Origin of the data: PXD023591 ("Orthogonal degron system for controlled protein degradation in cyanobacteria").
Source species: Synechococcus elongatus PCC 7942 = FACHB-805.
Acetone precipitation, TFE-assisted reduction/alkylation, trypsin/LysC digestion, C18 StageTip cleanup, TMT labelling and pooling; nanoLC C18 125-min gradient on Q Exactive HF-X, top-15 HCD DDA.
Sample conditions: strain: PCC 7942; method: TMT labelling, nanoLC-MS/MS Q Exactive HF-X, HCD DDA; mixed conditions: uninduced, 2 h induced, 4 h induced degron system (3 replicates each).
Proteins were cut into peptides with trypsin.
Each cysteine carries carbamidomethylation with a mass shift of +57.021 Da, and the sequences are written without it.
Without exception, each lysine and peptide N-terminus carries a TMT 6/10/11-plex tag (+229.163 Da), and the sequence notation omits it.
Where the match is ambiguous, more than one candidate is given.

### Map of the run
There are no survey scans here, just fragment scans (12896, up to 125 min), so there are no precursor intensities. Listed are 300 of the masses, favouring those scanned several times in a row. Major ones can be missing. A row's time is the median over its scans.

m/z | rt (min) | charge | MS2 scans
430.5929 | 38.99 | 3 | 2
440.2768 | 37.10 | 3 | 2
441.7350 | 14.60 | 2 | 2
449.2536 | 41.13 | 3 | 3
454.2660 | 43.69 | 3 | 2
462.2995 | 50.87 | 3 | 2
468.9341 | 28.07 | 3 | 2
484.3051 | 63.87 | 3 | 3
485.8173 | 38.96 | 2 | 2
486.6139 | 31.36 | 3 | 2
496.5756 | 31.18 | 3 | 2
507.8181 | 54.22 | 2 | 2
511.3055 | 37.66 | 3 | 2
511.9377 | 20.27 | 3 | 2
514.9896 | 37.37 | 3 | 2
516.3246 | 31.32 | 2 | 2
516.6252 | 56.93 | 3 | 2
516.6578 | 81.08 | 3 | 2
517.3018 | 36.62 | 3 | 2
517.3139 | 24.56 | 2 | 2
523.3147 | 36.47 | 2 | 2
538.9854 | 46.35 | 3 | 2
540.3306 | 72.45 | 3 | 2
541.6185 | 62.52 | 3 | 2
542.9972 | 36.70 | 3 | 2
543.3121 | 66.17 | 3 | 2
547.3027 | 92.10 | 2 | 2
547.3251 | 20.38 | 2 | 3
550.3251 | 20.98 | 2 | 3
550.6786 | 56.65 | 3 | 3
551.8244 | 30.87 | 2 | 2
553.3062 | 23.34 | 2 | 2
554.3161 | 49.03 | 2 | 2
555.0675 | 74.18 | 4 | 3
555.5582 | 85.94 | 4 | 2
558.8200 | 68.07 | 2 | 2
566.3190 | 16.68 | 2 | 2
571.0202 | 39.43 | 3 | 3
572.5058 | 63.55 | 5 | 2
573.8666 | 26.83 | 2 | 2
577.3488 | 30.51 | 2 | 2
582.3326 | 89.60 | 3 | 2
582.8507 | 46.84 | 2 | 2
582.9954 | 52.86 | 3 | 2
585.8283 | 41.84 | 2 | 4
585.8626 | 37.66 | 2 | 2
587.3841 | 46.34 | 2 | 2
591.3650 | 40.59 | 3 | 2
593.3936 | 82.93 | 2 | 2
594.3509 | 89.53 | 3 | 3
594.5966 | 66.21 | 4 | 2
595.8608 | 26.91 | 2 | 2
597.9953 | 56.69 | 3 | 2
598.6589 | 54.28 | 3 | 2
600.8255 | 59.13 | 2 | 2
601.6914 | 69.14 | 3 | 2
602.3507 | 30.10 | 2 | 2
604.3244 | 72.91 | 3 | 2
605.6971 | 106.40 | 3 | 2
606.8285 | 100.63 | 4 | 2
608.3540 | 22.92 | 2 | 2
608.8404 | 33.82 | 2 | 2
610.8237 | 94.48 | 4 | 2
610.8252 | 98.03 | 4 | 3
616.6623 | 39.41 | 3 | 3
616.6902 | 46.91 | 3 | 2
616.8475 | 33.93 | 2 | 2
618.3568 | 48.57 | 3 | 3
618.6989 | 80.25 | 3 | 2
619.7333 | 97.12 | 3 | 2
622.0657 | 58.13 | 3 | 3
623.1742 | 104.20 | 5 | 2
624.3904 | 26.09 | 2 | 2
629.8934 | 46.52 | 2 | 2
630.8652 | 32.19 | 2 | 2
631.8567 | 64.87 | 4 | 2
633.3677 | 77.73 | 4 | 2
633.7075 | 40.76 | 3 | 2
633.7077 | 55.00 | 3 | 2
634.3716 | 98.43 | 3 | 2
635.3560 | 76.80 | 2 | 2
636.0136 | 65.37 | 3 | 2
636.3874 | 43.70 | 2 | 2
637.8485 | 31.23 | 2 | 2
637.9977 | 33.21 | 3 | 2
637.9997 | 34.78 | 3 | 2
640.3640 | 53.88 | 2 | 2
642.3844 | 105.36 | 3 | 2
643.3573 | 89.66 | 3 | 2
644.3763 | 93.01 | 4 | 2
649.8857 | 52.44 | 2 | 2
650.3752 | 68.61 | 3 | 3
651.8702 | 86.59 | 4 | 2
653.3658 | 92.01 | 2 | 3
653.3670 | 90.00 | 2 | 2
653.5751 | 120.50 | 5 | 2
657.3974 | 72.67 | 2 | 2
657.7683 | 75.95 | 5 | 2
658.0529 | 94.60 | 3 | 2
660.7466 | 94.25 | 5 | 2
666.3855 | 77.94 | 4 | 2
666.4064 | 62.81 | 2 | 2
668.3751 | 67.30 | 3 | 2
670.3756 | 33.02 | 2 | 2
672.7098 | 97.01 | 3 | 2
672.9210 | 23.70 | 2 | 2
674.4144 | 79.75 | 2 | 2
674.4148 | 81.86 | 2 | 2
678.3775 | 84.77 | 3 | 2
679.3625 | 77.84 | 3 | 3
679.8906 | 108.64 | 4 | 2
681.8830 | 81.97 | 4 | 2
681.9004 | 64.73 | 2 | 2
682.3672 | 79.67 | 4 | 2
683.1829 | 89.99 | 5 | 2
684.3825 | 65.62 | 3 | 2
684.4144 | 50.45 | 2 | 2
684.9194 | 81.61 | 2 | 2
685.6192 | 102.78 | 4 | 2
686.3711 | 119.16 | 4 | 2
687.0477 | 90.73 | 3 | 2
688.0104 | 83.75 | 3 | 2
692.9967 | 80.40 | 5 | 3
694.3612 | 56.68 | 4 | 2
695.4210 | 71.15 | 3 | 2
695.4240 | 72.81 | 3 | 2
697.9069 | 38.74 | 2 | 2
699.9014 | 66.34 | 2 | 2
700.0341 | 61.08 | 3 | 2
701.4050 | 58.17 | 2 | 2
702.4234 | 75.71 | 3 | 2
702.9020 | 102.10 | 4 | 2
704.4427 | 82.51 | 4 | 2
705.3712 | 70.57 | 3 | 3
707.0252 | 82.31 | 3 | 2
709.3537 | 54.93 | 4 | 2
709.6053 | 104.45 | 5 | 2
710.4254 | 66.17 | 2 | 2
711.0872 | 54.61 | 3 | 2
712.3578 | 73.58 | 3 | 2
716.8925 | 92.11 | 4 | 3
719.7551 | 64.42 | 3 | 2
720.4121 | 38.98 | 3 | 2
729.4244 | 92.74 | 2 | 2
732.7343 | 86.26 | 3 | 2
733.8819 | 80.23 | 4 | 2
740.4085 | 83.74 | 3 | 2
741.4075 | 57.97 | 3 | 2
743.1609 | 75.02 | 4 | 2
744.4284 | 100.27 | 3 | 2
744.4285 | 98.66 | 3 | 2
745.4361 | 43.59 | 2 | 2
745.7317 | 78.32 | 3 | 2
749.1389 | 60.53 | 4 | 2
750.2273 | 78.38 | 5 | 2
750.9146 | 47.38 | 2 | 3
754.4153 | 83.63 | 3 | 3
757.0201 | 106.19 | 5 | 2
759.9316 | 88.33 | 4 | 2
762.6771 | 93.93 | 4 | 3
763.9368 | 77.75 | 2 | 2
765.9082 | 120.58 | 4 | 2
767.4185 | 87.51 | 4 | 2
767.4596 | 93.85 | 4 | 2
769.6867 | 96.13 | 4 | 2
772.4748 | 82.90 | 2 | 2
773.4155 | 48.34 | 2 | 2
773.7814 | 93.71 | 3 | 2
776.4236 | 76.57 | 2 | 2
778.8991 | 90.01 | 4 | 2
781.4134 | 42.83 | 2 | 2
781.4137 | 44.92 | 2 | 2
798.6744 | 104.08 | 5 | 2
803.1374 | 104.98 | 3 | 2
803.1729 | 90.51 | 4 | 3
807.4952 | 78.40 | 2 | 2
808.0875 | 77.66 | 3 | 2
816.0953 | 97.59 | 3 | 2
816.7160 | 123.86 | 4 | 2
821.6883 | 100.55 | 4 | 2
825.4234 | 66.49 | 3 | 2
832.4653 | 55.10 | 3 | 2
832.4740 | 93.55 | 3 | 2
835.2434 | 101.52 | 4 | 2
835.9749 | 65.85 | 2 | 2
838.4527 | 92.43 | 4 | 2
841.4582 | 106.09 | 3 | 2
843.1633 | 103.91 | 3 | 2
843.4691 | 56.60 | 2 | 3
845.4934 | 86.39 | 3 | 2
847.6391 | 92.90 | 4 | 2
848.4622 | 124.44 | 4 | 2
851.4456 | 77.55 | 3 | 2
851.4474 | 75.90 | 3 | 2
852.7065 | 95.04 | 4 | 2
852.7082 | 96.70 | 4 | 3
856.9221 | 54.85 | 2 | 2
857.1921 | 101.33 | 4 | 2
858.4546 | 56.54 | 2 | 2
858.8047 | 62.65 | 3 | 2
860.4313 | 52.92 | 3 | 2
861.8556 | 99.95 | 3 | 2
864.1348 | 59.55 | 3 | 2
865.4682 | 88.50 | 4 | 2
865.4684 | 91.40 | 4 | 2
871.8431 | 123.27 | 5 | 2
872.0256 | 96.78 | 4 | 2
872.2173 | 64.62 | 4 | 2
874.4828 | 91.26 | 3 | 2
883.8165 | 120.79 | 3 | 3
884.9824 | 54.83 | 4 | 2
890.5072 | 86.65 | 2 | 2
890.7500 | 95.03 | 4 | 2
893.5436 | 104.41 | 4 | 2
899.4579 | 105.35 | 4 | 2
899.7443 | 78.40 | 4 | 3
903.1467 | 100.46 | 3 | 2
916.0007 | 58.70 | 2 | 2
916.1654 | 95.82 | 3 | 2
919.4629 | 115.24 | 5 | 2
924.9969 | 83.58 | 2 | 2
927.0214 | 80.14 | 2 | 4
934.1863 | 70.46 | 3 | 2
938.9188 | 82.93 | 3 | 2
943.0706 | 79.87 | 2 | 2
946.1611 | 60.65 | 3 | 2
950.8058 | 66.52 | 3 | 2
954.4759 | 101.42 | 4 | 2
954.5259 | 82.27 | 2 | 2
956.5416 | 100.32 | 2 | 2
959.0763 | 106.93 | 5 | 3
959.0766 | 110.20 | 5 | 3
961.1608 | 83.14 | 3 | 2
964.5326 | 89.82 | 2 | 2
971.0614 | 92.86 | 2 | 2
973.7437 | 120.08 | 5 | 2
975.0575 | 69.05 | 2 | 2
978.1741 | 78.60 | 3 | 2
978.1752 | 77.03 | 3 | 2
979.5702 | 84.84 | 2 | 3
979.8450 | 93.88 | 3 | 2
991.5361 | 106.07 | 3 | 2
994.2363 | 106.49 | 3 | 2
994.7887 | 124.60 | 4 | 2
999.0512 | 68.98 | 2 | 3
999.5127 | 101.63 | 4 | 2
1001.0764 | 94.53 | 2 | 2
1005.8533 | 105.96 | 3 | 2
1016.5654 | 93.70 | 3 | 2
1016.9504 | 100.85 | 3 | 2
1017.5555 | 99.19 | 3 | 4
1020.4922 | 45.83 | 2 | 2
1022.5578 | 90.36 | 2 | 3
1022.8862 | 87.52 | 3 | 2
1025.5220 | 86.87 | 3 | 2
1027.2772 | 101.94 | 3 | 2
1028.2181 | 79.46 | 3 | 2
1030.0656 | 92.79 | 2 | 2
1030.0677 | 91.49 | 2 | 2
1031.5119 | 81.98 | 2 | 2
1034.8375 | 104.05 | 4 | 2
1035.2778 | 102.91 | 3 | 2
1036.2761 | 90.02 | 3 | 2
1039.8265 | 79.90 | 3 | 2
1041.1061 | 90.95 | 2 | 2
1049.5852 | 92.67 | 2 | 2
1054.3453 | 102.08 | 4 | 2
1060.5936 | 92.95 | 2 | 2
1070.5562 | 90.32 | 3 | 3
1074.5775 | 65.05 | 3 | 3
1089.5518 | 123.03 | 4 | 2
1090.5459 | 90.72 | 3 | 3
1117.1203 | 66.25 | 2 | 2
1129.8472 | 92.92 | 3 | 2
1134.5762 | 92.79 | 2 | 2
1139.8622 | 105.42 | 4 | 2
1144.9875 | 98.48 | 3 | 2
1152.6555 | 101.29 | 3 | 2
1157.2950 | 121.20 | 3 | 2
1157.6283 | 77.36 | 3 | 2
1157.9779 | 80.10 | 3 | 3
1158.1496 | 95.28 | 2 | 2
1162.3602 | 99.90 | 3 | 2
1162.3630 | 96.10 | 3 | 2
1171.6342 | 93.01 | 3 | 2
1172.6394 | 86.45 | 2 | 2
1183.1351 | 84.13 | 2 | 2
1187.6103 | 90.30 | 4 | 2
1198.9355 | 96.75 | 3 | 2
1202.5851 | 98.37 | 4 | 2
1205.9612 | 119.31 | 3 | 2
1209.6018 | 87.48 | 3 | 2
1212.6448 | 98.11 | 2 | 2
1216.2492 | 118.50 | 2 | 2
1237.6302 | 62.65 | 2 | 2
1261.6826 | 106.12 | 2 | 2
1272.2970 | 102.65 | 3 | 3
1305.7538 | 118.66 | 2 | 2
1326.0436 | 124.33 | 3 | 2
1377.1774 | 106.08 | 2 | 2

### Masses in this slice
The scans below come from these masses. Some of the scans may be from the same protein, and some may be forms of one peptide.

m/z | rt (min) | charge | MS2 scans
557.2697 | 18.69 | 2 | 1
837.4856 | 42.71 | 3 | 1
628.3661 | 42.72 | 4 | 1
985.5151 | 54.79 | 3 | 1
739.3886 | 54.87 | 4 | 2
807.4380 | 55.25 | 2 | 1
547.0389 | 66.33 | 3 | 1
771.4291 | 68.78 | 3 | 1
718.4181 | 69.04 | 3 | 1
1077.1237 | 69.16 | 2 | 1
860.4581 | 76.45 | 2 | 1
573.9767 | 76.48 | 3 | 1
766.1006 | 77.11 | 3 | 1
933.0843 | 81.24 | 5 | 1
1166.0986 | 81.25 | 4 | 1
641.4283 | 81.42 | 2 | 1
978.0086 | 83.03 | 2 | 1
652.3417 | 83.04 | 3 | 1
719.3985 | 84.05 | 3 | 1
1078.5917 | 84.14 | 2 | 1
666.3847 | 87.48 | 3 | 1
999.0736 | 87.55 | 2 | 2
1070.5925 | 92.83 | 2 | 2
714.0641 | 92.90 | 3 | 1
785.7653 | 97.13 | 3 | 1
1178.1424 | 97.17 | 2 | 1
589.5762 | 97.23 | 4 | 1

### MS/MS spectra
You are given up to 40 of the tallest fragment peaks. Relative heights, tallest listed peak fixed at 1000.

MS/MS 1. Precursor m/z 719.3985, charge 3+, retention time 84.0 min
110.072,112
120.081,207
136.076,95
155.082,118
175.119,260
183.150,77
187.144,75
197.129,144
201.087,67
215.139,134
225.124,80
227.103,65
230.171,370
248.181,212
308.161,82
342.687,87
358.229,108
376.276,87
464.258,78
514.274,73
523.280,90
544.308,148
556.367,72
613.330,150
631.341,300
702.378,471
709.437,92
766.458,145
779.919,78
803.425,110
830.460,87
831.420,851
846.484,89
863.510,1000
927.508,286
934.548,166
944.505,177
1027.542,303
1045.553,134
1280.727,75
Suggested sequence: GAWSAELTLAPGPLQM[Oxidation]LR
Est. probability: 99%
Lower-ranked matches: -
Matched peaks: 175.119: y_1, 830.460: y_7, 927.508: y_8, 464.258: y_8^2, 358.229: b_2, 544.308: b_3, 631.341: b_4, 702.378: b_5, 831.420: b_6, 944.505: b_7, 1045.553: b_8, 709.437: y_6-CH4SO, 766.458: y_7-CH4SO, 863.510: y_8-CH4SO, 934.548: y_9-CH4SO, 613.330: b_4-H2O, 1027.542: b_8-H2O, 803.425: a_6, 155.082: int. PG, 187.144: int. LT-CO, 197.129: int. LT-H2O, 201.087: int. AE, 215.139: int. LT, 230.171: tag ion

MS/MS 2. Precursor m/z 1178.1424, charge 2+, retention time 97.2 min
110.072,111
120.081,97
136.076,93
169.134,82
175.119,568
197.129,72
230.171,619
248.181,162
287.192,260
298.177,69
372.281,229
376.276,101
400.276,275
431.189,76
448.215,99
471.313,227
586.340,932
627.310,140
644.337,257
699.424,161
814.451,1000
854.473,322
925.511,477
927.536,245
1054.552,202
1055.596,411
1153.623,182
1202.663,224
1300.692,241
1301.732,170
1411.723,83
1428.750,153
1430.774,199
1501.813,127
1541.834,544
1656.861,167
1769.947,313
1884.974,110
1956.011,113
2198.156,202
Suggested sequence: GLADLDLQFVEAPLPVTGDR
Est. probability: 99%
Lower-ranked matches: -
Matched peaks: 175.119: y_1, 448.215: y_4, 644.337: y_6, 854.473: y_8, 925.511: y_9, 1054.552: y_10, 1153.623: y_11, 1300.692: y_12, 1428.750: y_13, 1541.834: y_14, 1656.861: y_15, 1769.947: y_16, 1884.974: y_17, 1956.011: y_18, 287.192: b_1, 400.276: b_2, 471.313: b_3, 586.340: b_4, 699.424: b_5, 814.451: b_6, 927.536: b_7, 1055.596: b_8, 1202.663: b_9, 1301.732: b_10, 1430.774: b_11, 1501.813: b_12, 431.189: y_4-NH3, 627.310: y_6-NH3, 1411.723: y_13-NH3, 372.281: a_2, 169.134: int. PV-CO, 197.129: int. PV, 298.177: int. PVT, 120.081: Imm-F, 230.171: tag ion

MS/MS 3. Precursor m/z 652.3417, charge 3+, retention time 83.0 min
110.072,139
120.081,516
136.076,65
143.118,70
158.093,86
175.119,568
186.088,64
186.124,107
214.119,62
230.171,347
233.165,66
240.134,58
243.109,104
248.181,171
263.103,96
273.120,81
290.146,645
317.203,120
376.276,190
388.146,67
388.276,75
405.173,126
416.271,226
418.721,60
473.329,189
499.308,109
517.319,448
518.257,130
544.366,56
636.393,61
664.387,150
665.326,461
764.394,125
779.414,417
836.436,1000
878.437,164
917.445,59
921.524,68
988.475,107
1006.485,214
Suggested sequence: SVTFDGLGANVFIDDR
Est. probability: 99%
Lower-ranked matches: -
Matched peaks: 175.119: y_1, 290.146: y_2, 405.173: y_3, 518.257: y_4, 665.326: y_5, 764.394: y_6, 878.437: y_7, 317.203: b_1, 416.271: b_2, 517.319: b_3, 664.387: b_4, 779.414: b_5, 836.436: b_6, 158.093: y_1-NH3, 273.120: y_2-NH3, 388.146: y_3-NH3, 499.308: b_3-H2O, 388.276: a_2, 636.393: a_4, 186.088: int. AN, 186.124: int. NV-CO, 214.119: int. NV, 243.109: int. GAN, 263.103: int. FD, 120.081: Imm-F, 230.171: tag ion

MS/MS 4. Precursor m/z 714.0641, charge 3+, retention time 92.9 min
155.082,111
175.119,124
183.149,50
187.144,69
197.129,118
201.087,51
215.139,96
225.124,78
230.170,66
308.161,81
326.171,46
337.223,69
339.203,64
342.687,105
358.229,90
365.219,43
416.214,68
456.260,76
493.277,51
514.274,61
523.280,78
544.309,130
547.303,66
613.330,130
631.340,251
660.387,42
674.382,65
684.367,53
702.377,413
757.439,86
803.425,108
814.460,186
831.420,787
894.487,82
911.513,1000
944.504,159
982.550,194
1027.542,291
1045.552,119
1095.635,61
Relative to scan 1, the neutral mass is about 16.00 Da lighter. The peaks in common include that scan's b_2, b_3, b_4, b_5, b_6, b_7, b_8 and y_1. Shifted by that mass, divided by the ion's charge: that scan's y_7 to 814.460, y_8 to 911.513, y_8^2 to 456.260.
Suggested sequence: GAWSAELTLAPGPLQMLR
Est. probability: 99%
Lower-ranked matches: -
Matched peaks: 175.119: y_1, 547.303: y_4, 660.387: y_5, 757.439: y_6, 814.460: y_7, 911.513: y_8, 456.260: y_8^2, 982.550: y_9, 1095.635: y_10, 358.229: b_2, 544.309: b_3, 631.340: b_4, 702.377: b_5, 831.420: b_6, 944.504: b_7, 1045.552: b_8, 894.487: y_8-NH3, 613.330: b_4-H2O, 684.367: b_5-H2O, 1027.542: b_8-H2O, 674.382: a_5, 803.425: a_6, 155.082: int. PG, 187.144: int. LT-CO, 197.129: int. LT-H2O, 201.087: int. AE, 215.139: int. LT, 339.203: int. PLQ, 365.219: int. PGPL, 493.277: int. PGPLQ, 230.170: tag ion

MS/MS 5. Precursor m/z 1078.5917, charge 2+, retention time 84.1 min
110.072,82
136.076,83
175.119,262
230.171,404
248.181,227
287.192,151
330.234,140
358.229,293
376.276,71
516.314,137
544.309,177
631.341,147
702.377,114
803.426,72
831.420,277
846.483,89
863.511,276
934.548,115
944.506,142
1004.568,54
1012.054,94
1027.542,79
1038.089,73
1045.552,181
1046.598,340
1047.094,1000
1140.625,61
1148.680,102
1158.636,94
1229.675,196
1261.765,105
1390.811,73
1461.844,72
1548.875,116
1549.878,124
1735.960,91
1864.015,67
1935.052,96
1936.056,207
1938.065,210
The same neutral mass as scan 1, in a different charge state and at about the same time. Shared peaks include scan 1's b_2, b_3, b_4, b_5, b_6, b_7, b_8 and y_1.
Suggested sequence: GAWSAELTLAPGPLQM[Oxidation]LR
Est. probability: 98%
Lower-ranked matches: -
Matched peaks: 175.119: y_1, 287.192: b_1, 358.229: b_2, 544.309: b_3, 631.341: b_4, 702.377: b_5, 831.420: b_6, 944.506: b_7, 1045.552: b_8, 1158.636: b_9, 1229.675: b_10, 863.511: y_8-CH4SO, 934.548: y_9-CH4SO, 1148.680: y_11-CH4SO, 1261.765: y_12-CH4SO, 1390.811: y_13-CH4SO, 1461.844: y_14-CH4SO, 1548.875: y_15-CH4SO, 1027.542: b_8-H2O, 1140.625: b_9-H2O, 330.234: a_2, 516.314: a_3, 803.426: a_6, 1046.598: precursor-CH4SO^2, 230.171: tag ion, 1549.878: y_15-CH4SO+i

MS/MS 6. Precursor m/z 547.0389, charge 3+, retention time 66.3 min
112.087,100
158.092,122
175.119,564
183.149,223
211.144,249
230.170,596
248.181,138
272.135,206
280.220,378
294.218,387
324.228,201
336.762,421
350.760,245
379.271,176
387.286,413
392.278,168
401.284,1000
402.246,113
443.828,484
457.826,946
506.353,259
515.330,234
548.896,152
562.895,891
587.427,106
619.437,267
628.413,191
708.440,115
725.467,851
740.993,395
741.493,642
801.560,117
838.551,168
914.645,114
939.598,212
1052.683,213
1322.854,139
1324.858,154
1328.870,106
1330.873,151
Suggested sequence: KITLPLLLNR
Est. probability: 99%
Lower-ranked matches: -
Matched peaks: 175.119: y_1, 402.246: y_3, 515.330: y_4, 628.413: y_5, 725.467: y_6, 838.551: y_7, 939.598: y_8, 1052.683: y_9, 587.427: b_1, 294.218: b_1^2, 350.760: b_2^2, 801.560: b_3, 401.284: b_3^2, 914.645: b_4, 457.826: b_4^2, 506.353: b_5^2, 562.895: b_6^2, 619.437: b_7^2, 158.092: y_1-NH3, 272.135: y_2-NH3, 708.440: y_6-NH3, 392.278: b_3-H2O^2, 183.149: int. LP-CO, 211.144: int. LP, 324.228: int. LPL, 112.087: Imm-R-NH3, 230.170: tag ion

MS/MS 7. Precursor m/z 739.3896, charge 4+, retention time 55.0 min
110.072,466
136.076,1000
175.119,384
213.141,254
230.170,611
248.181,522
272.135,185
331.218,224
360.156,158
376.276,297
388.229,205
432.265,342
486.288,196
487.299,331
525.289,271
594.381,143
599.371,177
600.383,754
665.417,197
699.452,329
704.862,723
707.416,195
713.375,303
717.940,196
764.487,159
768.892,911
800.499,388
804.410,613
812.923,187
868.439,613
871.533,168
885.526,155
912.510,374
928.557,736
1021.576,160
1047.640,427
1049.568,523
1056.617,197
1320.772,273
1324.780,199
Suggested sequence: QQLQGQHPFDQAQYQGATVLVVNR
Est. probability: 99%
Lower-ranked matches: -
Matched peaks: 175.119: y_1, 388.229: y_3, 487.299: y_4, 600.383: y_5, 699.452: y_6, 800.499: y_7, 871.533: y_8, 928.557: y_9, 1056.617: y_10, 486.288: b_2, 599.371: b_3, 912.510: b_6, 1049.568: b_7, 525.289: b_7^2, 704.862: b_10^2, 768.892: b_11^2, 804.410: b_12^2, 868.439: b_13^2, 272.135: y_2-NH3, 1021.576: a_7, 360.156: int. PFD, 110.072: Imm-H, 136.076: Imm-Y, 230.170: tag ion
Further peaks fit a co-eluting peptide: TTPSVVAFAK [z=2] - 376.276: y_1, 432.265: b_2, 594.381: y_3, 665.417: y_4, 764.487: y_5, 885.526: b_7, 1047.640: y_8

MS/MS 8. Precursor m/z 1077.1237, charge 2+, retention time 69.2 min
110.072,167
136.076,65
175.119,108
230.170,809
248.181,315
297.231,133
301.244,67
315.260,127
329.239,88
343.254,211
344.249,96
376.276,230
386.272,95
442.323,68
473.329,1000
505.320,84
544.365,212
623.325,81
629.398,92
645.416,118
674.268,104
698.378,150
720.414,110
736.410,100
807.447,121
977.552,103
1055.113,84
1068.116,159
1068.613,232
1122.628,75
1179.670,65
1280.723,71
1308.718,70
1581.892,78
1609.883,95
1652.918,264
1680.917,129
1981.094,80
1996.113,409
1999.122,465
Suggested sequence: RFLLGFSEESLTAPK
Est. probability: 99%
Lower-ranked matches: -
Matched peaks: 376.276: y_1, 473.329: y_2, 544.365: y_3, 645.416: y_4, 386.272: b_1, 1179.670: b_8, 1308.718: b_9, 698.378: b_10^2, 1609.883: b_12, 1680.917: b_13, 629.398: b_3-NH3, 1280.723: a_9, 1581.892: a_12, 1652.918: a_13, 1068.116: precursor-H2O^2, 1068.613: precursor-NH3^2, 230.170: tag ion

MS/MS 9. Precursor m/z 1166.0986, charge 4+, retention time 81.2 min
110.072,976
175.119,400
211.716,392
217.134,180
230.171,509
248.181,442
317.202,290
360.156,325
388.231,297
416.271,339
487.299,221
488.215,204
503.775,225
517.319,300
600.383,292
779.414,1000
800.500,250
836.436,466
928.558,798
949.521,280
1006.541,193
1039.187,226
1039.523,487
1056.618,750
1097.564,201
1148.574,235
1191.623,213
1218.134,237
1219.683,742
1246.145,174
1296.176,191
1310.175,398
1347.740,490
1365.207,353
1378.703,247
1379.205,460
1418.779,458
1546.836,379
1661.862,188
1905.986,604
Against scan 7, this peptide measures about 1706.84 Da heavier. Shared peaks include that scan's y_1, y_3, y_4, y_5, y_7, y_9 and y_10. Moved by the same mass, divided by the ion's charge: that scan's b_7^2 to 1378.703 (b_23^2 here).
Suggested sequence: SVTFDGLGANVFIDDRQQLQGQHPFDQAQYQGATVLVVNR
Est. probability: 99%
Lower-ranked matches: -
Matched peaks: 175.119: y_1, 388.231: y_3, 487.299: y_4, 600.383: y_5, 800.500: y_7, 928.558: y_9, 1056.618: y_10, 1219.683: y_11, 1347.740: y_12, 1418.779: y_13, 1546.836: y_14, 1661.862: y_15, 1905.986: y_17, 317.202: b_1, 416.271: b_2, 517.319: b_3, 779.414: b_5, 836.436: b_6, 949.521: b_7, 1006.541: b_8, 1191.623: b_10, 1246.145: b_21^2, 1310.175: b_22^2, 1378.703: b_23^2, 1039.187: b_26^3, 360.156: int. PFD, 488.215: int. PFDQ, 110.072: Imm-H, 230.171: tag ion, 1039.523: b_26^3+i, 1379.205: b_23^2+i

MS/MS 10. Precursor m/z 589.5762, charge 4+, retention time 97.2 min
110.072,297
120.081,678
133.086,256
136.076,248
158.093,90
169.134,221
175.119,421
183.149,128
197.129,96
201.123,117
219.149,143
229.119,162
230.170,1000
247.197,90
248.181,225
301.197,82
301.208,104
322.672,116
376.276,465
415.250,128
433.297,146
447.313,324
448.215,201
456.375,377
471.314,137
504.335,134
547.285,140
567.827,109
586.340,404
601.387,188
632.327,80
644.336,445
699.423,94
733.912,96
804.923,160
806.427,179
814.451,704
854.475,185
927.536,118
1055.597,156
The same neutral mass as scan 2, at another charge and at about the same time. Recurring here: scan 2's b_5, b_6, b_7, b_8, y_1, y_4, y_6 and y_8.
Suggested sequence: GLADLDLQFVEAPLPVTGDR
Est. probability: 99%
Lower-ranked matches: -
Matched peaks: 175.119: y_1, 448.215: y_4, 547.285: y_5, 644.336: y_6, 322.672: y_6^2, 854.475: y_8, 471.314: b_3, 586.340: b_4, 699.423: b_5, 814.451: b_6, 927.536: b_7, 1055.597: b_8, 158.093: y_1-NH3, 169.134: int. PV-CO, 197.129: int. PV, 201.123: int. VT, 229.119: int. DL, 120.081: Imm-F, 230.170: tag ion

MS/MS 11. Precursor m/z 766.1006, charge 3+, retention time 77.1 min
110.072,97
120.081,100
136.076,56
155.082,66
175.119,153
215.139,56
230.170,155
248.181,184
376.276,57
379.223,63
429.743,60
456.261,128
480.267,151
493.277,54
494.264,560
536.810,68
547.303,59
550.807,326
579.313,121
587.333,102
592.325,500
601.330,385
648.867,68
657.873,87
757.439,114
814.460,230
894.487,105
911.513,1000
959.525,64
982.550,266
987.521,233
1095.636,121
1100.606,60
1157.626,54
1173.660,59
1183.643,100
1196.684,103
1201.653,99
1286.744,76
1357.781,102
Relative to scan 4, the neutral mass is about 156.11 Da heavier. The peaks in common include that scan's y_1, y_4, y_6, y_7, y_8, y_8^2, y_9 and y_10. Shifted by that mass: that scan's b_6 to 987.521 (b_7 here), b_7 to 1100.606 (b_8 here), b_8 to 1201.653 (b_9 here).
Suggested sequence: RGAWSAELTLAPGPLQMLR
Est. probability: 99%
Lower-ranked matches: -
Matched peaks: 175.119: y_1, 547.303: y_4, 757.439: y_6, 379.223: y_6^2, 814.460: y_7, 911.513: y_8, 456.261: y_8^2, 982.550: y_9, 1095.636: y_10, 1196.684: y_11, 429.743: b_6^2, 987.521: b_7, 494.264: b_7^2, 1100.606: b_8, 550.807: b_8^2, 1201.653: b_9, 601.330: b_9^2, 657.873: b_10^2, 894.487: y_8-NH3, 1183.643: b_9-H2O, 592.325: b_9-H2O^2, 648.867: b_10-H2O^2, 959.525: a_7, 1173.660: a_9, 155.082: int. PG, 215.139: int. LT, 493.277: int. PGPLQ, 230.170: tag ion

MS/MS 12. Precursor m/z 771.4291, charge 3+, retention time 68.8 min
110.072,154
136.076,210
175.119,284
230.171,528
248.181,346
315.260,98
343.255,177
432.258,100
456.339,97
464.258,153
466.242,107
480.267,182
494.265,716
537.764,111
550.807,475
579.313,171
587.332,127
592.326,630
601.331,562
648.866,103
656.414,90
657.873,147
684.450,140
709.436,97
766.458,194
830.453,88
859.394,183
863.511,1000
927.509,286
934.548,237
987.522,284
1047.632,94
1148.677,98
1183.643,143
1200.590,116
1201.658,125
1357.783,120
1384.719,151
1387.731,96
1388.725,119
Against scan 11, this peptide measures about 15.99 Da heavier. Shared peaks include that scan's b_7, b_7^2, b_8^2, b_9, b_9^2, b_10^2 and y_1. Shifted by that mass, divided by the ion's charge: scan 11's y_7 to 830.453, y_8 to 927.509, y_8^2 to 464.258.
Suggested sequence: RGAWSAELTLAPGPLQM[Oxidation]LR
Est. probability: 90%
Lower-ranked matches: -
Matched peaks: 175.119: y_1, 830.453: y_7, 927.509: y_8, 464.258: y_8^2, 987.522: b_7, 494.265: b_7^2, 550.807: b_8^2, 1201.658: b_9, 601.331: b_9^2, 657.873: b_10^2, 709.436: y_6-CH4SO, 766.458: y_7-CH4SO, 863.511: y_8-CH4SO, 432.258: y_8-CH4SO^2, 934.548: y_9-CH4SO, 1047.632: y_10-CH4SO, 1148.677: y_11-CH4SO, 1183.643: b_9-H2O, 592.326: b_9-H2O^2, 648.866: b_10-H2O^2, 230.171: tag ion
Further peaks fit a co-eluting peptide: LLLDTYEGAYR [z=2] - 456.339: b_2, 466.242: y_4, 684.450: b_4, 859.394: y_7, 1200.590: y_10

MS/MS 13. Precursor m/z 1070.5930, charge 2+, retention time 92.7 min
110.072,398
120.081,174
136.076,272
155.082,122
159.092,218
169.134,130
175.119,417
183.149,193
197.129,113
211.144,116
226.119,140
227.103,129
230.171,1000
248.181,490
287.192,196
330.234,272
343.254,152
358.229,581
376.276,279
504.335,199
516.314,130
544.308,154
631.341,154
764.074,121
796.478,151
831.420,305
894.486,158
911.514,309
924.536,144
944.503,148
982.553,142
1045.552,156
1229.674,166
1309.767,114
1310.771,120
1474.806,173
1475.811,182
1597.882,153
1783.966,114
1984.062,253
Same neutral mass as scan 4, in a different charge state and at about the same time. Shared peaks include that scan's b_3, b_4, b_6, b_7, b_8, y_1, y_8 and y_9.
Suggested sequence: GAWSAELTLAPGPLQMLR
Est. probability: 99%
Lower-ranked matches: -
Matched peaks: 175.119: y_1, 911.514: y_8, 982.553: y_9, 1309.767: y_12, 287.192: b_1, 358.229: b_2, 544.308: b_3, 631.341: b_4, 831.420: b_6, 944.503: b_7, 1045.552: b_8, 1229.674: b_10, 894.486: y_8-NH3, 330.234: a_2, 516.314: a_3, 155.082: int. PG, 183.149: int. PL-CO, 211.144: int. PL, 226.119: int. APG, 159.092: Imm-W, 230.171: tag ion, 1310.771: y_12+i

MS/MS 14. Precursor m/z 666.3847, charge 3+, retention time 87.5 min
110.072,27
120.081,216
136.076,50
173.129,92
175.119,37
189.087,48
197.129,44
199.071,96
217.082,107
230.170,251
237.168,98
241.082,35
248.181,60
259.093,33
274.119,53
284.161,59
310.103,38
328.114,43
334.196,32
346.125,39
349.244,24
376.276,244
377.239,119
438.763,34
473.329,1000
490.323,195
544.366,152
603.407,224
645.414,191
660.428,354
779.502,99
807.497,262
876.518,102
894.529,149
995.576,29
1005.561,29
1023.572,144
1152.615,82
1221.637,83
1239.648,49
Compared with scan 8, the neutral mass is about 156.10 Da lighter. The peaks in common include scan 8's y_1, y_2, y_3 and y_4. Moved by the same mass: that scan's b_8 to 1023.572 (b_7 here), b_9 to 1152.615 (b_8 here).
Suggested sequence: FLLGFSEESLTAPK
Est. probability: 99%
Lower-ranked matches: -
Matched peaks: 376.276: y_1, 473.329: y_2, 237.168: y_2^2, 544.366: y_3, 645.414: y_4, 377.239: b_1, 490.323: b_2, 603.407: b_3, 660.428: b_4, 807.497: b_5, 894.529: b_6, 1023.572: b_7, 1152.615: b_8, 1239.648: b_9, 876.518: b_6-H2O, 1005.561: b_7-H2O, 1221.637: b_9-H2O, 349.244: a_1, 779.502: a_5, 995.576: a_7, 189.087: int. SE-CO, 199.071: int. SE-H2O, 217.082: int. SE, 241.082: int. EE-H2O, 259.093: int. EE, 328.114: int. SEE-H2O, 346.125: int. SEE, 120.081: Imm-F, 230.170: tag ion

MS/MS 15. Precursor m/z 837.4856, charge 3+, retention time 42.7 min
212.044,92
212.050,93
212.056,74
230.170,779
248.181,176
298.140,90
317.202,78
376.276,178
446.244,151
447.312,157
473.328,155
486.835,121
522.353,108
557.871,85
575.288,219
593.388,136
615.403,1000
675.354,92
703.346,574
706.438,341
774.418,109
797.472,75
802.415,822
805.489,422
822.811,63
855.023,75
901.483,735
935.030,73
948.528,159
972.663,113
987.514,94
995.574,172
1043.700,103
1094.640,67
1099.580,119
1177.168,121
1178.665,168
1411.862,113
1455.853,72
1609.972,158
Suggested sequence: SEEQVVPTPEAAAKPAAK
Est. probability: 99%
Lower-ranked matches: -
Matched peaks: 376.276: y_1, 447.312: y_2, 615.403: y_4, 972.663: y_5, 486.835: y_5^2, 1043.700: y_6, 522.353: y_6^2, 557.871: y_7^2, 593.388: y_8^2, 1411.862: y_10, 706.438: y_10^2, 1609.972: y_12, 805.489: y_12^2, 855.023: y_13^2, 317.202: b_1, 446.244: b_2, 575.288: b_3, 703.346: b_4, 802.415: b_5, 901.483: b_6, 1099.580: b_8, 948.528: b_14^2, 675.354: a_4, 774.418: a_5, 298.140: int. PEA, 797.472: int. PEAAAK, 230.170: tag ion

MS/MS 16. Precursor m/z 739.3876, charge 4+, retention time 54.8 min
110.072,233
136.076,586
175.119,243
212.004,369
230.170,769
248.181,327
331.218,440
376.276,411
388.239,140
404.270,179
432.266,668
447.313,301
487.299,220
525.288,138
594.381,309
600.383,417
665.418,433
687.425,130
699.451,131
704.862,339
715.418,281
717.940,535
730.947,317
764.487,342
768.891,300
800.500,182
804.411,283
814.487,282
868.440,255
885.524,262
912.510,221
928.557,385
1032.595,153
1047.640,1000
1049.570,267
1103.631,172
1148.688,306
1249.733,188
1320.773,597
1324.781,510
The same precursor as scan 7 and at about the same time. Shared peaks include scan 7's b_12^2, b_13^2, y_1, y_4, y_5, y_6, y_7 and y_9.
Suggested sequence: QQLQGQHPFDQAQYQGATVLVVNR
Est. probability: 99%
Lower-ranked matches: -
Matched peaks: 175.119: y_1, 487.299: y_4, 600.383: y_5, 699.451: y_6, 800.500: y_7, 928.557: y_9, 912.510: b_6, 1049.570: b_7, 525.288: b_7^2, 704.862: b_10^2, 768.891: b_11^2, 804.411: b_12^2, 868.440: b_13^2, 110.072: Imm-H, 136.076: Imm-Y, 230.170: tag ion
Further peaks fit a co-eluting peptide: TTPSVVAFAK [z=2] - 376.276: y_1, 432.266: b_2, 447.313: y_2, 594.381: y_3, 665.418: y_4, 715.418: b_5, 764.487: y_5, 814.487: b_6, 885.524: b_7, 1032.595: b_8, 1047.640: y_8, 1103.631: b_9, 1148.688: y_9

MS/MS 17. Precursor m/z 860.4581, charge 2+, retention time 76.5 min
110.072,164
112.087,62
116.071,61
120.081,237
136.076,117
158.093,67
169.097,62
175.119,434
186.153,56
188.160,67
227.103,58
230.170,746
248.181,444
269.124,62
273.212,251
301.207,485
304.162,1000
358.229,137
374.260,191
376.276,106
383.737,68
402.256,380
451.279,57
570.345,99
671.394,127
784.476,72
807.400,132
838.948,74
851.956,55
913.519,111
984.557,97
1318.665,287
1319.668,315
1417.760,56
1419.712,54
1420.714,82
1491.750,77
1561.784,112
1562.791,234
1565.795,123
Suggested sequence: ATPATLEAFLGDER
Est. probability: 99%
Lower-ranked matches: -
Matched peaks: 175.119: y_1, 304.162: y_2, 807.400: y_7, 1318.665: y_12, 1419.712: y_13, 301.207: b_1, 402.256: b_2, 570.345: b_4, 671.394: b_5, 784.476: b_6, 913.519: b_7, 984.557: b_8, 158.093: y_1-NH3, 273.212: a_1, 374.260: a_2, 169.097: int. PA, 112.087: Imm-R-NH3, 120.081: Imm-F, 230.170: tag ion, 1319.668: y_12+i, 1420.714: y_13+i

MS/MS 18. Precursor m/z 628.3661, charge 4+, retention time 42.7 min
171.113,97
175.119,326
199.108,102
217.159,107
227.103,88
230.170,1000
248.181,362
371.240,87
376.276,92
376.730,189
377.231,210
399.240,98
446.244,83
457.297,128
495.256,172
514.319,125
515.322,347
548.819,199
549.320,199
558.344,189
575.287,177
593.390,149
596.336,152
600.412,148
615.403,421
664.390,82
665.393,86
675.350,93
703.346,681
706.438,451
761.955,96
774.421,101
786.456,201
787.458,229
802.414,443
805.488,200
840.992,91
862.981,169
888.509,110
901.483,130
The same neutral mass as scan 15, at another charge and at about the same time. The peaks in common include that scan's b_4, b_5, b_6, y_1, y_4, y_8^2, y_10^2 and y_12^2.
Suggested sequence: SEEQVVPTPEAAAKPAAK
Est. probability: 99%
Lower-ranked matches: -
Matched peaks: 376.276: y_1, 615.403: y_4, 593.390: y_8^2, 706.438: y_10^2, 805.488: y_12^2, 549.320: y_17^4, 446.244: b_2, 575.287: b_3, 703.346: b_4, 802.414: b_5, 901.483: b_6, 675.350: a_4, 774.421: a_5, 230.170: tag ion
Further peaks fit a co-eluting peptide: GVATIDTIEAPGRPVR [z=3] - 175.119: y_1, 371.240: y_3, 457.297: b_3, 558.344: b_4, 786.456: b_6

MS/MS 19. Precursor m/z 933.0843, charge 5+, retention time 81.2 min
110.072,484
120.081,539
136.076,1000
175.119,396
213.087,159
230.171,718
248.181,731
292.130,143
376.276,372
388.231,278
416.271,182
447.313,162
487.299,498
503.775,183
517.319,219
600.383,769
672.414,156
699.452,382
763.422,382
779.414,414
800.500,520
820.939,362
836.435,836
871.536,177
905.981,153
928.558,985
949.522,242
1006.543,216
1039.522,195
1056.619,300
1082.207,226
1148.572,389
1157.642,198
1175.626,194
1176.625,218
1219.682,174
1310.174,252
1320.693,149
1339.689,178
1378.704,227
Same neutral mass as scan 9, at another charge and at about the same time. Shared peaks include that scan's y_1, y_3, y_4, y_5, y_7, y_9, y_10 and y_11.
Suggested sequence: SVTFDGLGANVFIDDRQQLQGQHPFDQAQYQGATVLVVNR
Est. probability: 90%
Lower-ranked matches: -
Matched peaks: 175.119: y_1, 388.231: y_3, 487.299: y_4, 600.383: y_5, 699.452: y_6, 800.500: y_7, 871.536: y_8, 928.558: y_9, 1056.619: y_10, 1219.682: y_11, 416.271: b_2, 517.319: b_3, 779.414: b_5, 836.435: b_6, 949.522: b_7, 1006.543: b_8, 1310.174: b_22^2, 1378.704: b_23^2, 292.130: int. QY, 110.072: Imm-H, 120.081: Imm-F, 136.076: Imm-Y, 230.171: tag ion

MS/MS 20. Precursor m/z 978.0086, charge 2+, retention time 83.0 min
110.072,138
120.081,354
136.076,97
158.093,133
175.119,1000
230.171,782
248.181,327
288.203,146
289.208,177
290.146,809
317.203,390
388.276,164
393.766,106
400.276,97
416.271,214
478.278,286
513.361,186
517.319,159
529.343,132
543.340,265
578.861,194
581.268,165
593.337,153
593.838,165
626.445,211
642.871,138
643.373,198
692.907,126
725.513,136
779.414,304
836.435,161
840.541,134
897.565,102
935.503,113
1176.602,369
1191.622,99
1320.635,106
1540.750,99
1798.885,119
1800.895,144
The same neutral mass as scan 3, in a different charge state and at about the same time. The peaks in common include scan 3's b_1, b_2, b_3, b_5, b_6, y_1 and y_2.
Suggested sequence: SVTFDGLGANVFIDDR
Est. probability: 99%
Lower-ranked matches: -
Matched peaks: 175.119: y_1, 290.146: y_2, 1176.602: y_11, 317.203: b_1, 416.271: b_2, 517.319: b_3, 779.414: b_5, 836.435: b_6, 1191.622: b_10, 158.093: y_1-NH3, 289.208: a_1, 388.276: a_2, 120.081: Imm-F, 230.171: tag ion

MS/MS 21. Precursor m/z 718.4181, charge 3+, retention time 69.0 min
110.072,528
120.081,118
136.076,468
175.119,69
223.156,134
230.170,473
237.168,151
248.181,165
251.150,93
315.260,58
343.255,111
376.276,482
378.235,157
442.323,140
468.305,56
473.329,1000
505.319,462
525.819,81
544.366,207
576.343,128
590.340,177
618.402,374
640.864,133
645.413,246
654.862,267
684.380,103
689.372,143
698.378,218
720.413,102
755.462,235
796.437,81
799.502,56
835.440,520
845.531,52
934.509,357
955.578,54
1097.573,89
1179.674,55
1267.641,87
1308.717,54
Same neutral mass as scan 8, at another charge and at about the same time. Shared peaks include that scan's b_8, b_9, b_10^2, y_1, y_2, y_3 and y_4.
Suggested sequence: RFLLGFSEESLTAPK
Est. probability: 99%
Lower-ranked matches: -
Matched peaks: 376.276: y_1, 473.329: y_2, 237.168: y_2^2, 544.366: y_3, 645.413: y_4, 845.531: y_6, 525.819: b_7^2, 1179.674: b_8, 590.340: b_8^2, 1308.717: b_9, 654.862: b_9^2, 698.378: b_10^2, 799.502: b_5-NH3, 689.372: b_10-H2O^2, 796.437: b_12-H2O^2, 120.081: Imm-F, 230.170: tag ion

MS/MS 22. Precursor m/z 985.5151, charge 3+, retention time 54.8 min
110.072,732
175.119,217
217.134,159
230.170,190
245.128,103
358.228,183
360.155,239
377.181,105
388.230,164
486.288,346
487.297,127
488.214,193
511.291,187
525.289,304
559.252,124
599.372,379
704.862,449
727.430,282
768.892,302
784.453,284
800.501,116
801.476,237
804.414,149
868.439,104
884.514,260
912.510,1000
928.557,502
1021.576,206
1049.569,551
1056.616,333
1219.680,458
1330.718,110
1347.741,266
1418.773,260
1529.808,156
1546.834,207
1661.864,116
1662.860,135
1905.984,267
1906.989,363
Same neutral mass as scan 16, in a different charge state and at about the same time. Shared peaks include scan 16's b_10^2, b_11^2, b_12^2, b_13^2, y_1, y_4, y_7 and y_9.
Suggested sequence: QQLQGQHPFDQAQYQGATVLVVNR
Est. probability: 99%
Lower-ranked matches: -
Matched peaks: 175.119: y_1, 388.230: y_3, 487.297: y_4, 800.501: y_7, 928.557: y_9, 1056.616: y_10, 1219.680: y_11, 1347.741: y_12, 1418.773: y_13, 1546.834: y_14, 1661.864: y_15, 1905.984: y_17, 358.228: b_1, 486.288: b_2, 599.372: b_3, 727.430: b_4, 784.453: b_5, 912.510: b_6, 1049.569: b_7, 525.289: b_7^2, 704.862: b_10^2, 768.892: b_11^2, 804.414: b_12^2, 868.439: b_13^2, 1330.718: y_12-NH3, 1529.808: y_14-NH3, 884.514: a_6, 1021.576: a_7, 217.134: int. PF-CO, 245.128: int. PF, 360.155: int. PFD, 488.214: int. PFDQ, 559.252: int. PFDQA, 110.072: Imm-H, 230.170: tag ion, 1662.860: y_15+i, 1906.989: y_17+i

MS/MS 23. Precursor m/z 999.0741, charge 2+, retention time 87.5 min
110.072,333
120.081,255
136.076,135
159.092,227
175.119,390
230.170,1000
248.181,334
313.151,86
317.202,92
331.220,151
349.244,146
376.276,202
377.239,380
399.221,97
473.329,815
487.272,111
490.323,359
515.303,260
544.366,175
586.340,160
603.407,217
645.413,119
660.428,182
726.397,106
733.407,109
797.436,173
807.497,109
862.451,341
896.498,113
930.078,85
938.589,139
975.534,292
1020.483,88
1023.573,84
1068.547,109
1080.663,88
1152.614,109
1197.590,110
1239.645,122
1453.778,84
Same neutral mass as scan 14, at another charge and at about the same time. Shared peaks include that scan's b_5, b_7, b_8, b_9, y_1, y_2, y_3 and y_4.
Suggested sequence: FLLGFSEESLTAPK
Est. probability: 99%
Lower-ranked matches: -
Matched peaks: 376.276: y_1, 473.329: y_2, 544.366: y_3, 645.413: y_4, 377.239: b_1, 490.323: b_2, 603.407: b_3, 660.428: b_4, 807.497: b_5, 1023.573: b_7, 1152.614: b_8, 1239.645: b_9, 1453.778: b_11, 349.244: a_1, 120.081: Imm-F, 230.170: tag ion
Further peaks fit a co-eluting peptide: EQVFELPTGGAAVMHEGDNLLYFAR [z=3] - 175.119: y_1, 487.272: b_2, 586.340: b_3, 733.407: b_4, 862.451: b_5, 896.498: y_7, 975.534: b_6, 1068.547: y_9, 1197.590: y_10

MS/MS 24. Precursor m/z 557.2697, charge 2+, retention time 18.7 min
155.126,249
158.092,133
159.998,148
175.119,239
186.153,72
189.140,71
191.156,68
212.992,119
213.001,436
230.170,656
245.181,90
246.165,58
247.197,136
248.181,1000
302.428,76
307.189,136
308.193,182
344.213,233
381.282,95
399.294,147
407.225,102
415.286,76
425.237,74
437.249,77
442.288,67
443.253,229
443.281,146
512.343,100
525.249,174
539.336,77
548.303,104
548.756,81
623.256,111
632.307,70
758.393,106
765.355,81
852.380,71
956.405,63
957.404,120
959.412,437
Suggested sequence: NFGCGSSR
Est. probability: 99%
Lower-ranked matches: -
Matched peaks: 175.119: y_1, 623.256: y_6, 344.213: b_1, 548.303: b_3, 765.355: b_5, 852.380: b_6, 158.092: y_1-NH3, 548.756: precursor-NH3^2, 230.170: tag ion

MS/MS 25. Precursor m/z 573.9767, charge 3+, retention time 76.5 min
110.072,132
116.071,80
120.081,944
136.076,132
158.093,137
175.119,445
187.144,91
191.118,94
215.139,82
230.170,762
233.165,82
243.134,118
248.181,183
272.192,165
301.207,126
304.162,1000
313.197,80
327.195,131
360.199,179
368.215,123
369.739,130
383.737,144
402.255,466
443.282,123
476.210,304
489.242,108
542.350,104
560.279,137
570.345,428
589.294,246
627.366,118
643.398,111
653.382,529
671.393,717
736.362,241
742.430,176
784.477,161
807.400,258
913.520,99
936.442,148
Same neutral mass as scan 17, in a different charge state and at about the same time. Shared peaks include scan 17's b_2, b_4, b_5, b_6, b_7, y_1, y_2 and y_7.
Suggested sequence: ATPATLEAFLGDER
Est. probability: 99%
Lower-ranked matches: -
Matched peaks: 175.119: y_1, 304.162: y_2, 476.210: y_4, 589.294: y_5, 736.362: y_6, 807.400: y_7, 936.442: y_8, 301.207: b_1, 402.255: b_2, 570.345: b_4, 671.393: b_5, 784.477: b_6, 913.520: b_7, 158.093: y_1-NH3, 653.382: b_5-H2O, 542.350: a_4, 643.398: a_5, 187.144: int. TL-CO, 215.139: int. TL, 243.134: int. LE, 120.081: Imm-F, 230.170: tag ion

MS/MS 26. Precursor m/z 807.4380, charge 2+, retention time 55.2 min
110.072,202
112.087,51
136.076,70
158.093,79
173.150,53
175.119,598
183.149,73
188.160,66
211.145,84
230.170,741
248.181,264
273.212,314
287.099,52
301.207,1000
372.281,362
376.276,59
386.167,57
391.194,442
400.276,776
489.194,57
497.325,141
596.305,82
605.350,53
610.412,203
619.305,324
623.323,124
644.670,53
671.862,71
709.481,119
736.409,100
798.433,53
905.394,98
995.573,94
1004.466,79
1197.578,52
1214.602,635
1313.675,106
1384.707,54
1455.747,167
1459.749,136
Suggested sequence: AVPLVGNDIDTDR
Est. probability: 99%
Lower-ranked matches: -
Matched peaks: 175.119: y_1, 391.194: y_3, 619.305: y_5, 905.394: y_8, 1004.466: y_9, 1214.602: y_11, 1313.675: y_12, 301.207: b_1, 400.276: b_2, 497.325: b_3, 610.412: b_4, 709.481: b_5, 995.573: b_8, 158.093: y_1-NH3, 489.194: y_4-NH3, 1197.578: y_11-NH3, 273.212: a_1, 372.281: a_2, 798.433: precursor-H2O^2, 183.149: int. PL-CO, 211.145: int. PL, 287.099: int. GND, 386.167: int. VGND, 596.305: int. PLVGND, 112.087: Imm-R-NH3, 230.170: tag ion

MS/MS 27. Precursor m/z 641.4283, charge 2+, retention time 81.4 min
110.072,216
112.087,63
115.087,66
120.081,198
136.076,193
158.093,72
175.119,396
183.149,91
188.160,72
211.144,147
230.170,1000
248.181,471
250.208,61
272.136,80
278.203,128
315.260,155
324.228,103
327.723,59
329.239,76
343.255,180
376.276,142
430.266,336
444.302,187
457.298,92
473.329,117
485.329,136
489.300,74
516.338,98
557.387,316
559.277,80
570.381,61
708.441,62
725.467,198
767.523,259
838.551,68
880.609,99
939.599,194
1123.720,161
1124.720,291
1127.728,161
Against scan 6, the neutral mass is about 357.25 Da lighter. Recurring here: scan 6's y_1, y_6, y_7 and y_8. Shifted by that mass: scan 6's b_3 to 444.302 (b_2 here), b_4 to 557.387 (b_3 here).
Suggested sequence: ITLPLLLNR
Est. probability: 99%
Lower-ranked matches: -
Matched peaks: 175.119: y_1, 725.467: y_6, 838.551: y_7, 939.599: y_8, 343.255: b_1, 444.302: b_2, 557.387: b_3, 767.523: b_5, 880.609: b_6, 158.093: y_1-NH3, 272.136: y_2-NH3, 708.441: y_6-NH3, 315.260: a_1, 324.228: int. LPL, 112.087: Imm-R-NH3, 230.170: tag ion

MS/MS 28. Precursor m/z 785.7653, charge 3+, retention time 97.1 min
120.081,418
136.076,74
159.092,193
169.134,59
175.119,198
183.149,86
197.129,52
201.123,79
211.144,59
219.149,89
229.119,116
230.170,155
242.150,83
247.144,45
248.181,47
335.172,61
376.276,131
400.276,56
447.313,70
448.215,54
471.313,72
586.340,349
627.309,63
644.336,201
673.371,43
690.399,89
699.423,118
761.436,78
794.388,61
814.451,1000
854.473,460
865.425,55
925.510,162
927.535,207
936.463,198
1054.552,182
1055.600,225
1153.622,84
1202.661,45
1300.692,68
Same neutral mass as scan 10, at another charge and at about the same time. Recurring here: that scan's b_5, b_6, b_7, b_8, y_1, y_4, y_6 and y_8.
Suggested sequence: GLADLDLQFVEAPLPVTGDR
Est. probability: 99%
Lower-ranked matches: -
Matched peaks: 175.119: y_1, 448.215: y_4, 644.336: y_6, 854.473: y_8, 925.510: y_9, 1054.552: y_10, 1153.622: y_11, 1300.692: y_12, 400.276: b_2, 471.313: b_3, 586.340: b_4, 699.423: b_5, 814.451: b_6, 927.535: b_7, 1055.600: b_8, 1202.661: b_9, 627.309: y_6-NH3, 169.134: int. PV-CO, 183.149: int. PL-CO, 197.129: int. PV, 201.123: int. VT, 211.144: int. PL, 219.149: int. FV-CO, 229.119: int. DL, 242.150: int. LQ, 247.144: int. FV, 120.081: Imm-F, 230.170: tag ion

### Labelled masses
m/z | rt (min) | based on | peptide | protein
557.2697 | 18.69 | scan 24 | NFGCGSSR | 3-isopropylmalate dehydratase small subunit (Q31K41)
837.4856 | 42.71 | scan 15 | SEEQVVPTPEAAAKPAAK | DUF2996 domain-containing protein (Q31LY1)
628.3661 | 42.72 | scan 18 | SEEQVVPTPEAAAKPAAK | DUF2996 domain-containing protein (Q31LY1)
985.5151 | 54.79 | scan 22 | QQLQGQHPFDQAQYQGATVLVVNR | 3-isopropylmalate dehydratase small subunit (Q31K41)
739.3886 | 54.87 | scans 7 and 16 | QQLQGQHPFDQAQYQGATVLVVNR | 3-isopropylmalate dehydratase small subunit (Q31K41)
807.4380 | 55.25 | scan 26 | AVPLVGNDIDTDR | 3-isopropylmalate dehydratase small subunit (Q31K41)
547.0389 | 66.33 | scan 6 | KITLPLLLNR | DUF2996 domain-containing protein (Q31LY1)
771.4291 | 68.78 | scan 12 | RGAWSAELTLAPGPLQM[Oxidation]LR | 3-isopropylmalate dehydratase small subunit (Q31K41)
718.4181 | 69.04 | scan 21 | RFLLGFSEESLTAPK | DUF2996 domain-containing protein (Q31LY1)
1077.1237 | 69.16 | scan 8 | RFLLGFSEESLTAPK | DUF2996 domain-containing protein (Q31LY1)
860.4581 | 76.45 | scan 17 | ATPATLEAFLGDER | DUF2996 domain-containing protein (Q31LY1)
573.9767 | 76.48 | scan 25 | ATPATLEAFLGDER | DUF2996 domain-containing protein (Q31LY1)
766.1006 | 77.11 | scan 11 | RGAWSAELTLAPGPLQMLR | 3-isopropylmalate dehydratase small subunit (Q31K41)
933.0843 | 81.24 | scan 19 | SVTFDGLGANVFIDDRQQLQGQHPFDQAQYQGATVLVVNR | 3-isopropylmalate dehydratase small subunit (Q31K41)
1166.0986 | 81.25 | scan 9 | SVTFDGLGANVFIDDRQQLQGQHPFDQAQYQGATVLVVNR | 3-isopropylmalate dehydratase small subunit (Q31K41)
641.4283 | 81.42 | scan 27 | ITLPLLLNR | DUF2996 domain-containing protein (Q31LY1)
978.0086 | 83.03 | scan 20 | SVTFDGLGANVFIDDR | 3-isopropylmalate dehydratase small subunit (Q31K41)
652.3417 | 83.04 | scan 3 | SVTFDGLGANVFIDDR | 3-isopropylmalate dehydratase small subunit (Q31K41)
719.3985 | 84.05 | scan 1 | GAWSAELTLAPGPLQM[Oxidation]LR | 3-isopropylmalate dehydratase small subunit (Q31K41)
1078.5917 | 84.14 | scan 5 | GAWSAELTLAPGPLQM[Oxidation]LR | 3-isopropylmalate dehydratase small subunit (Q31K41)
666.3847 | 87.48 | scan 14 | FLLGFSEESLTAPK | DUF2996 domain-containing protein (Q31LY1)
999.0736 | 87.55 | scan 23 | FLLGFSEESLTAPK | DUF2996 domain-containing protein (Q31LY1)
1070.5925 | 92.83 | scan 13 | GAWSAELTLAPGPLQMLR | 3-isopropylmalate dehydratase small subunit (Q31K41)
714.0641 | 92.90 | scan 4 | GAWSAELTLAPGPLQMLR | 3-isopropylmalate dehydratase small subunit (Q31K41)
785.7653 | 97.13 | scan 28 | GLADLDLQFVEAPLPVTGDR | DUF2996 domain-containing protein (Q31LY1)
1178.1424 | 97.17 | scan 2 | GLADLDLQFVEAPLPVTGDR | DUF2996 domain-containing protein (Q31LY1)
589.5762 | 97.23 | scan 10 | GLADLDLQFVEAPLPVTGDR | DUF2996 domain-containing protein (Q31LY1)

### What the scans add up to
- Scans 1, 3, 4, 5, 7, 9, 11, 12, 13, 16, 19, 20, 22, 24 and 26: 7 peptides of 3-isopropylmalate dehydratase small subunit (Synpcc7942_2548, Q31K41). These scans cover residues 12-24, 33-80 and 149-167 of its 202 residues.
- Scans 2, 6, 8, 10, 14, 15, 17, 18, 21, 23, 25, 27 and 28: 7 peptides of DUF2996 domain-containing protein (Synpcc7942_1908, Q31LY1). These scans cover residues 2-19, 51-70, 84-98 and 107-130 of its 144 residues.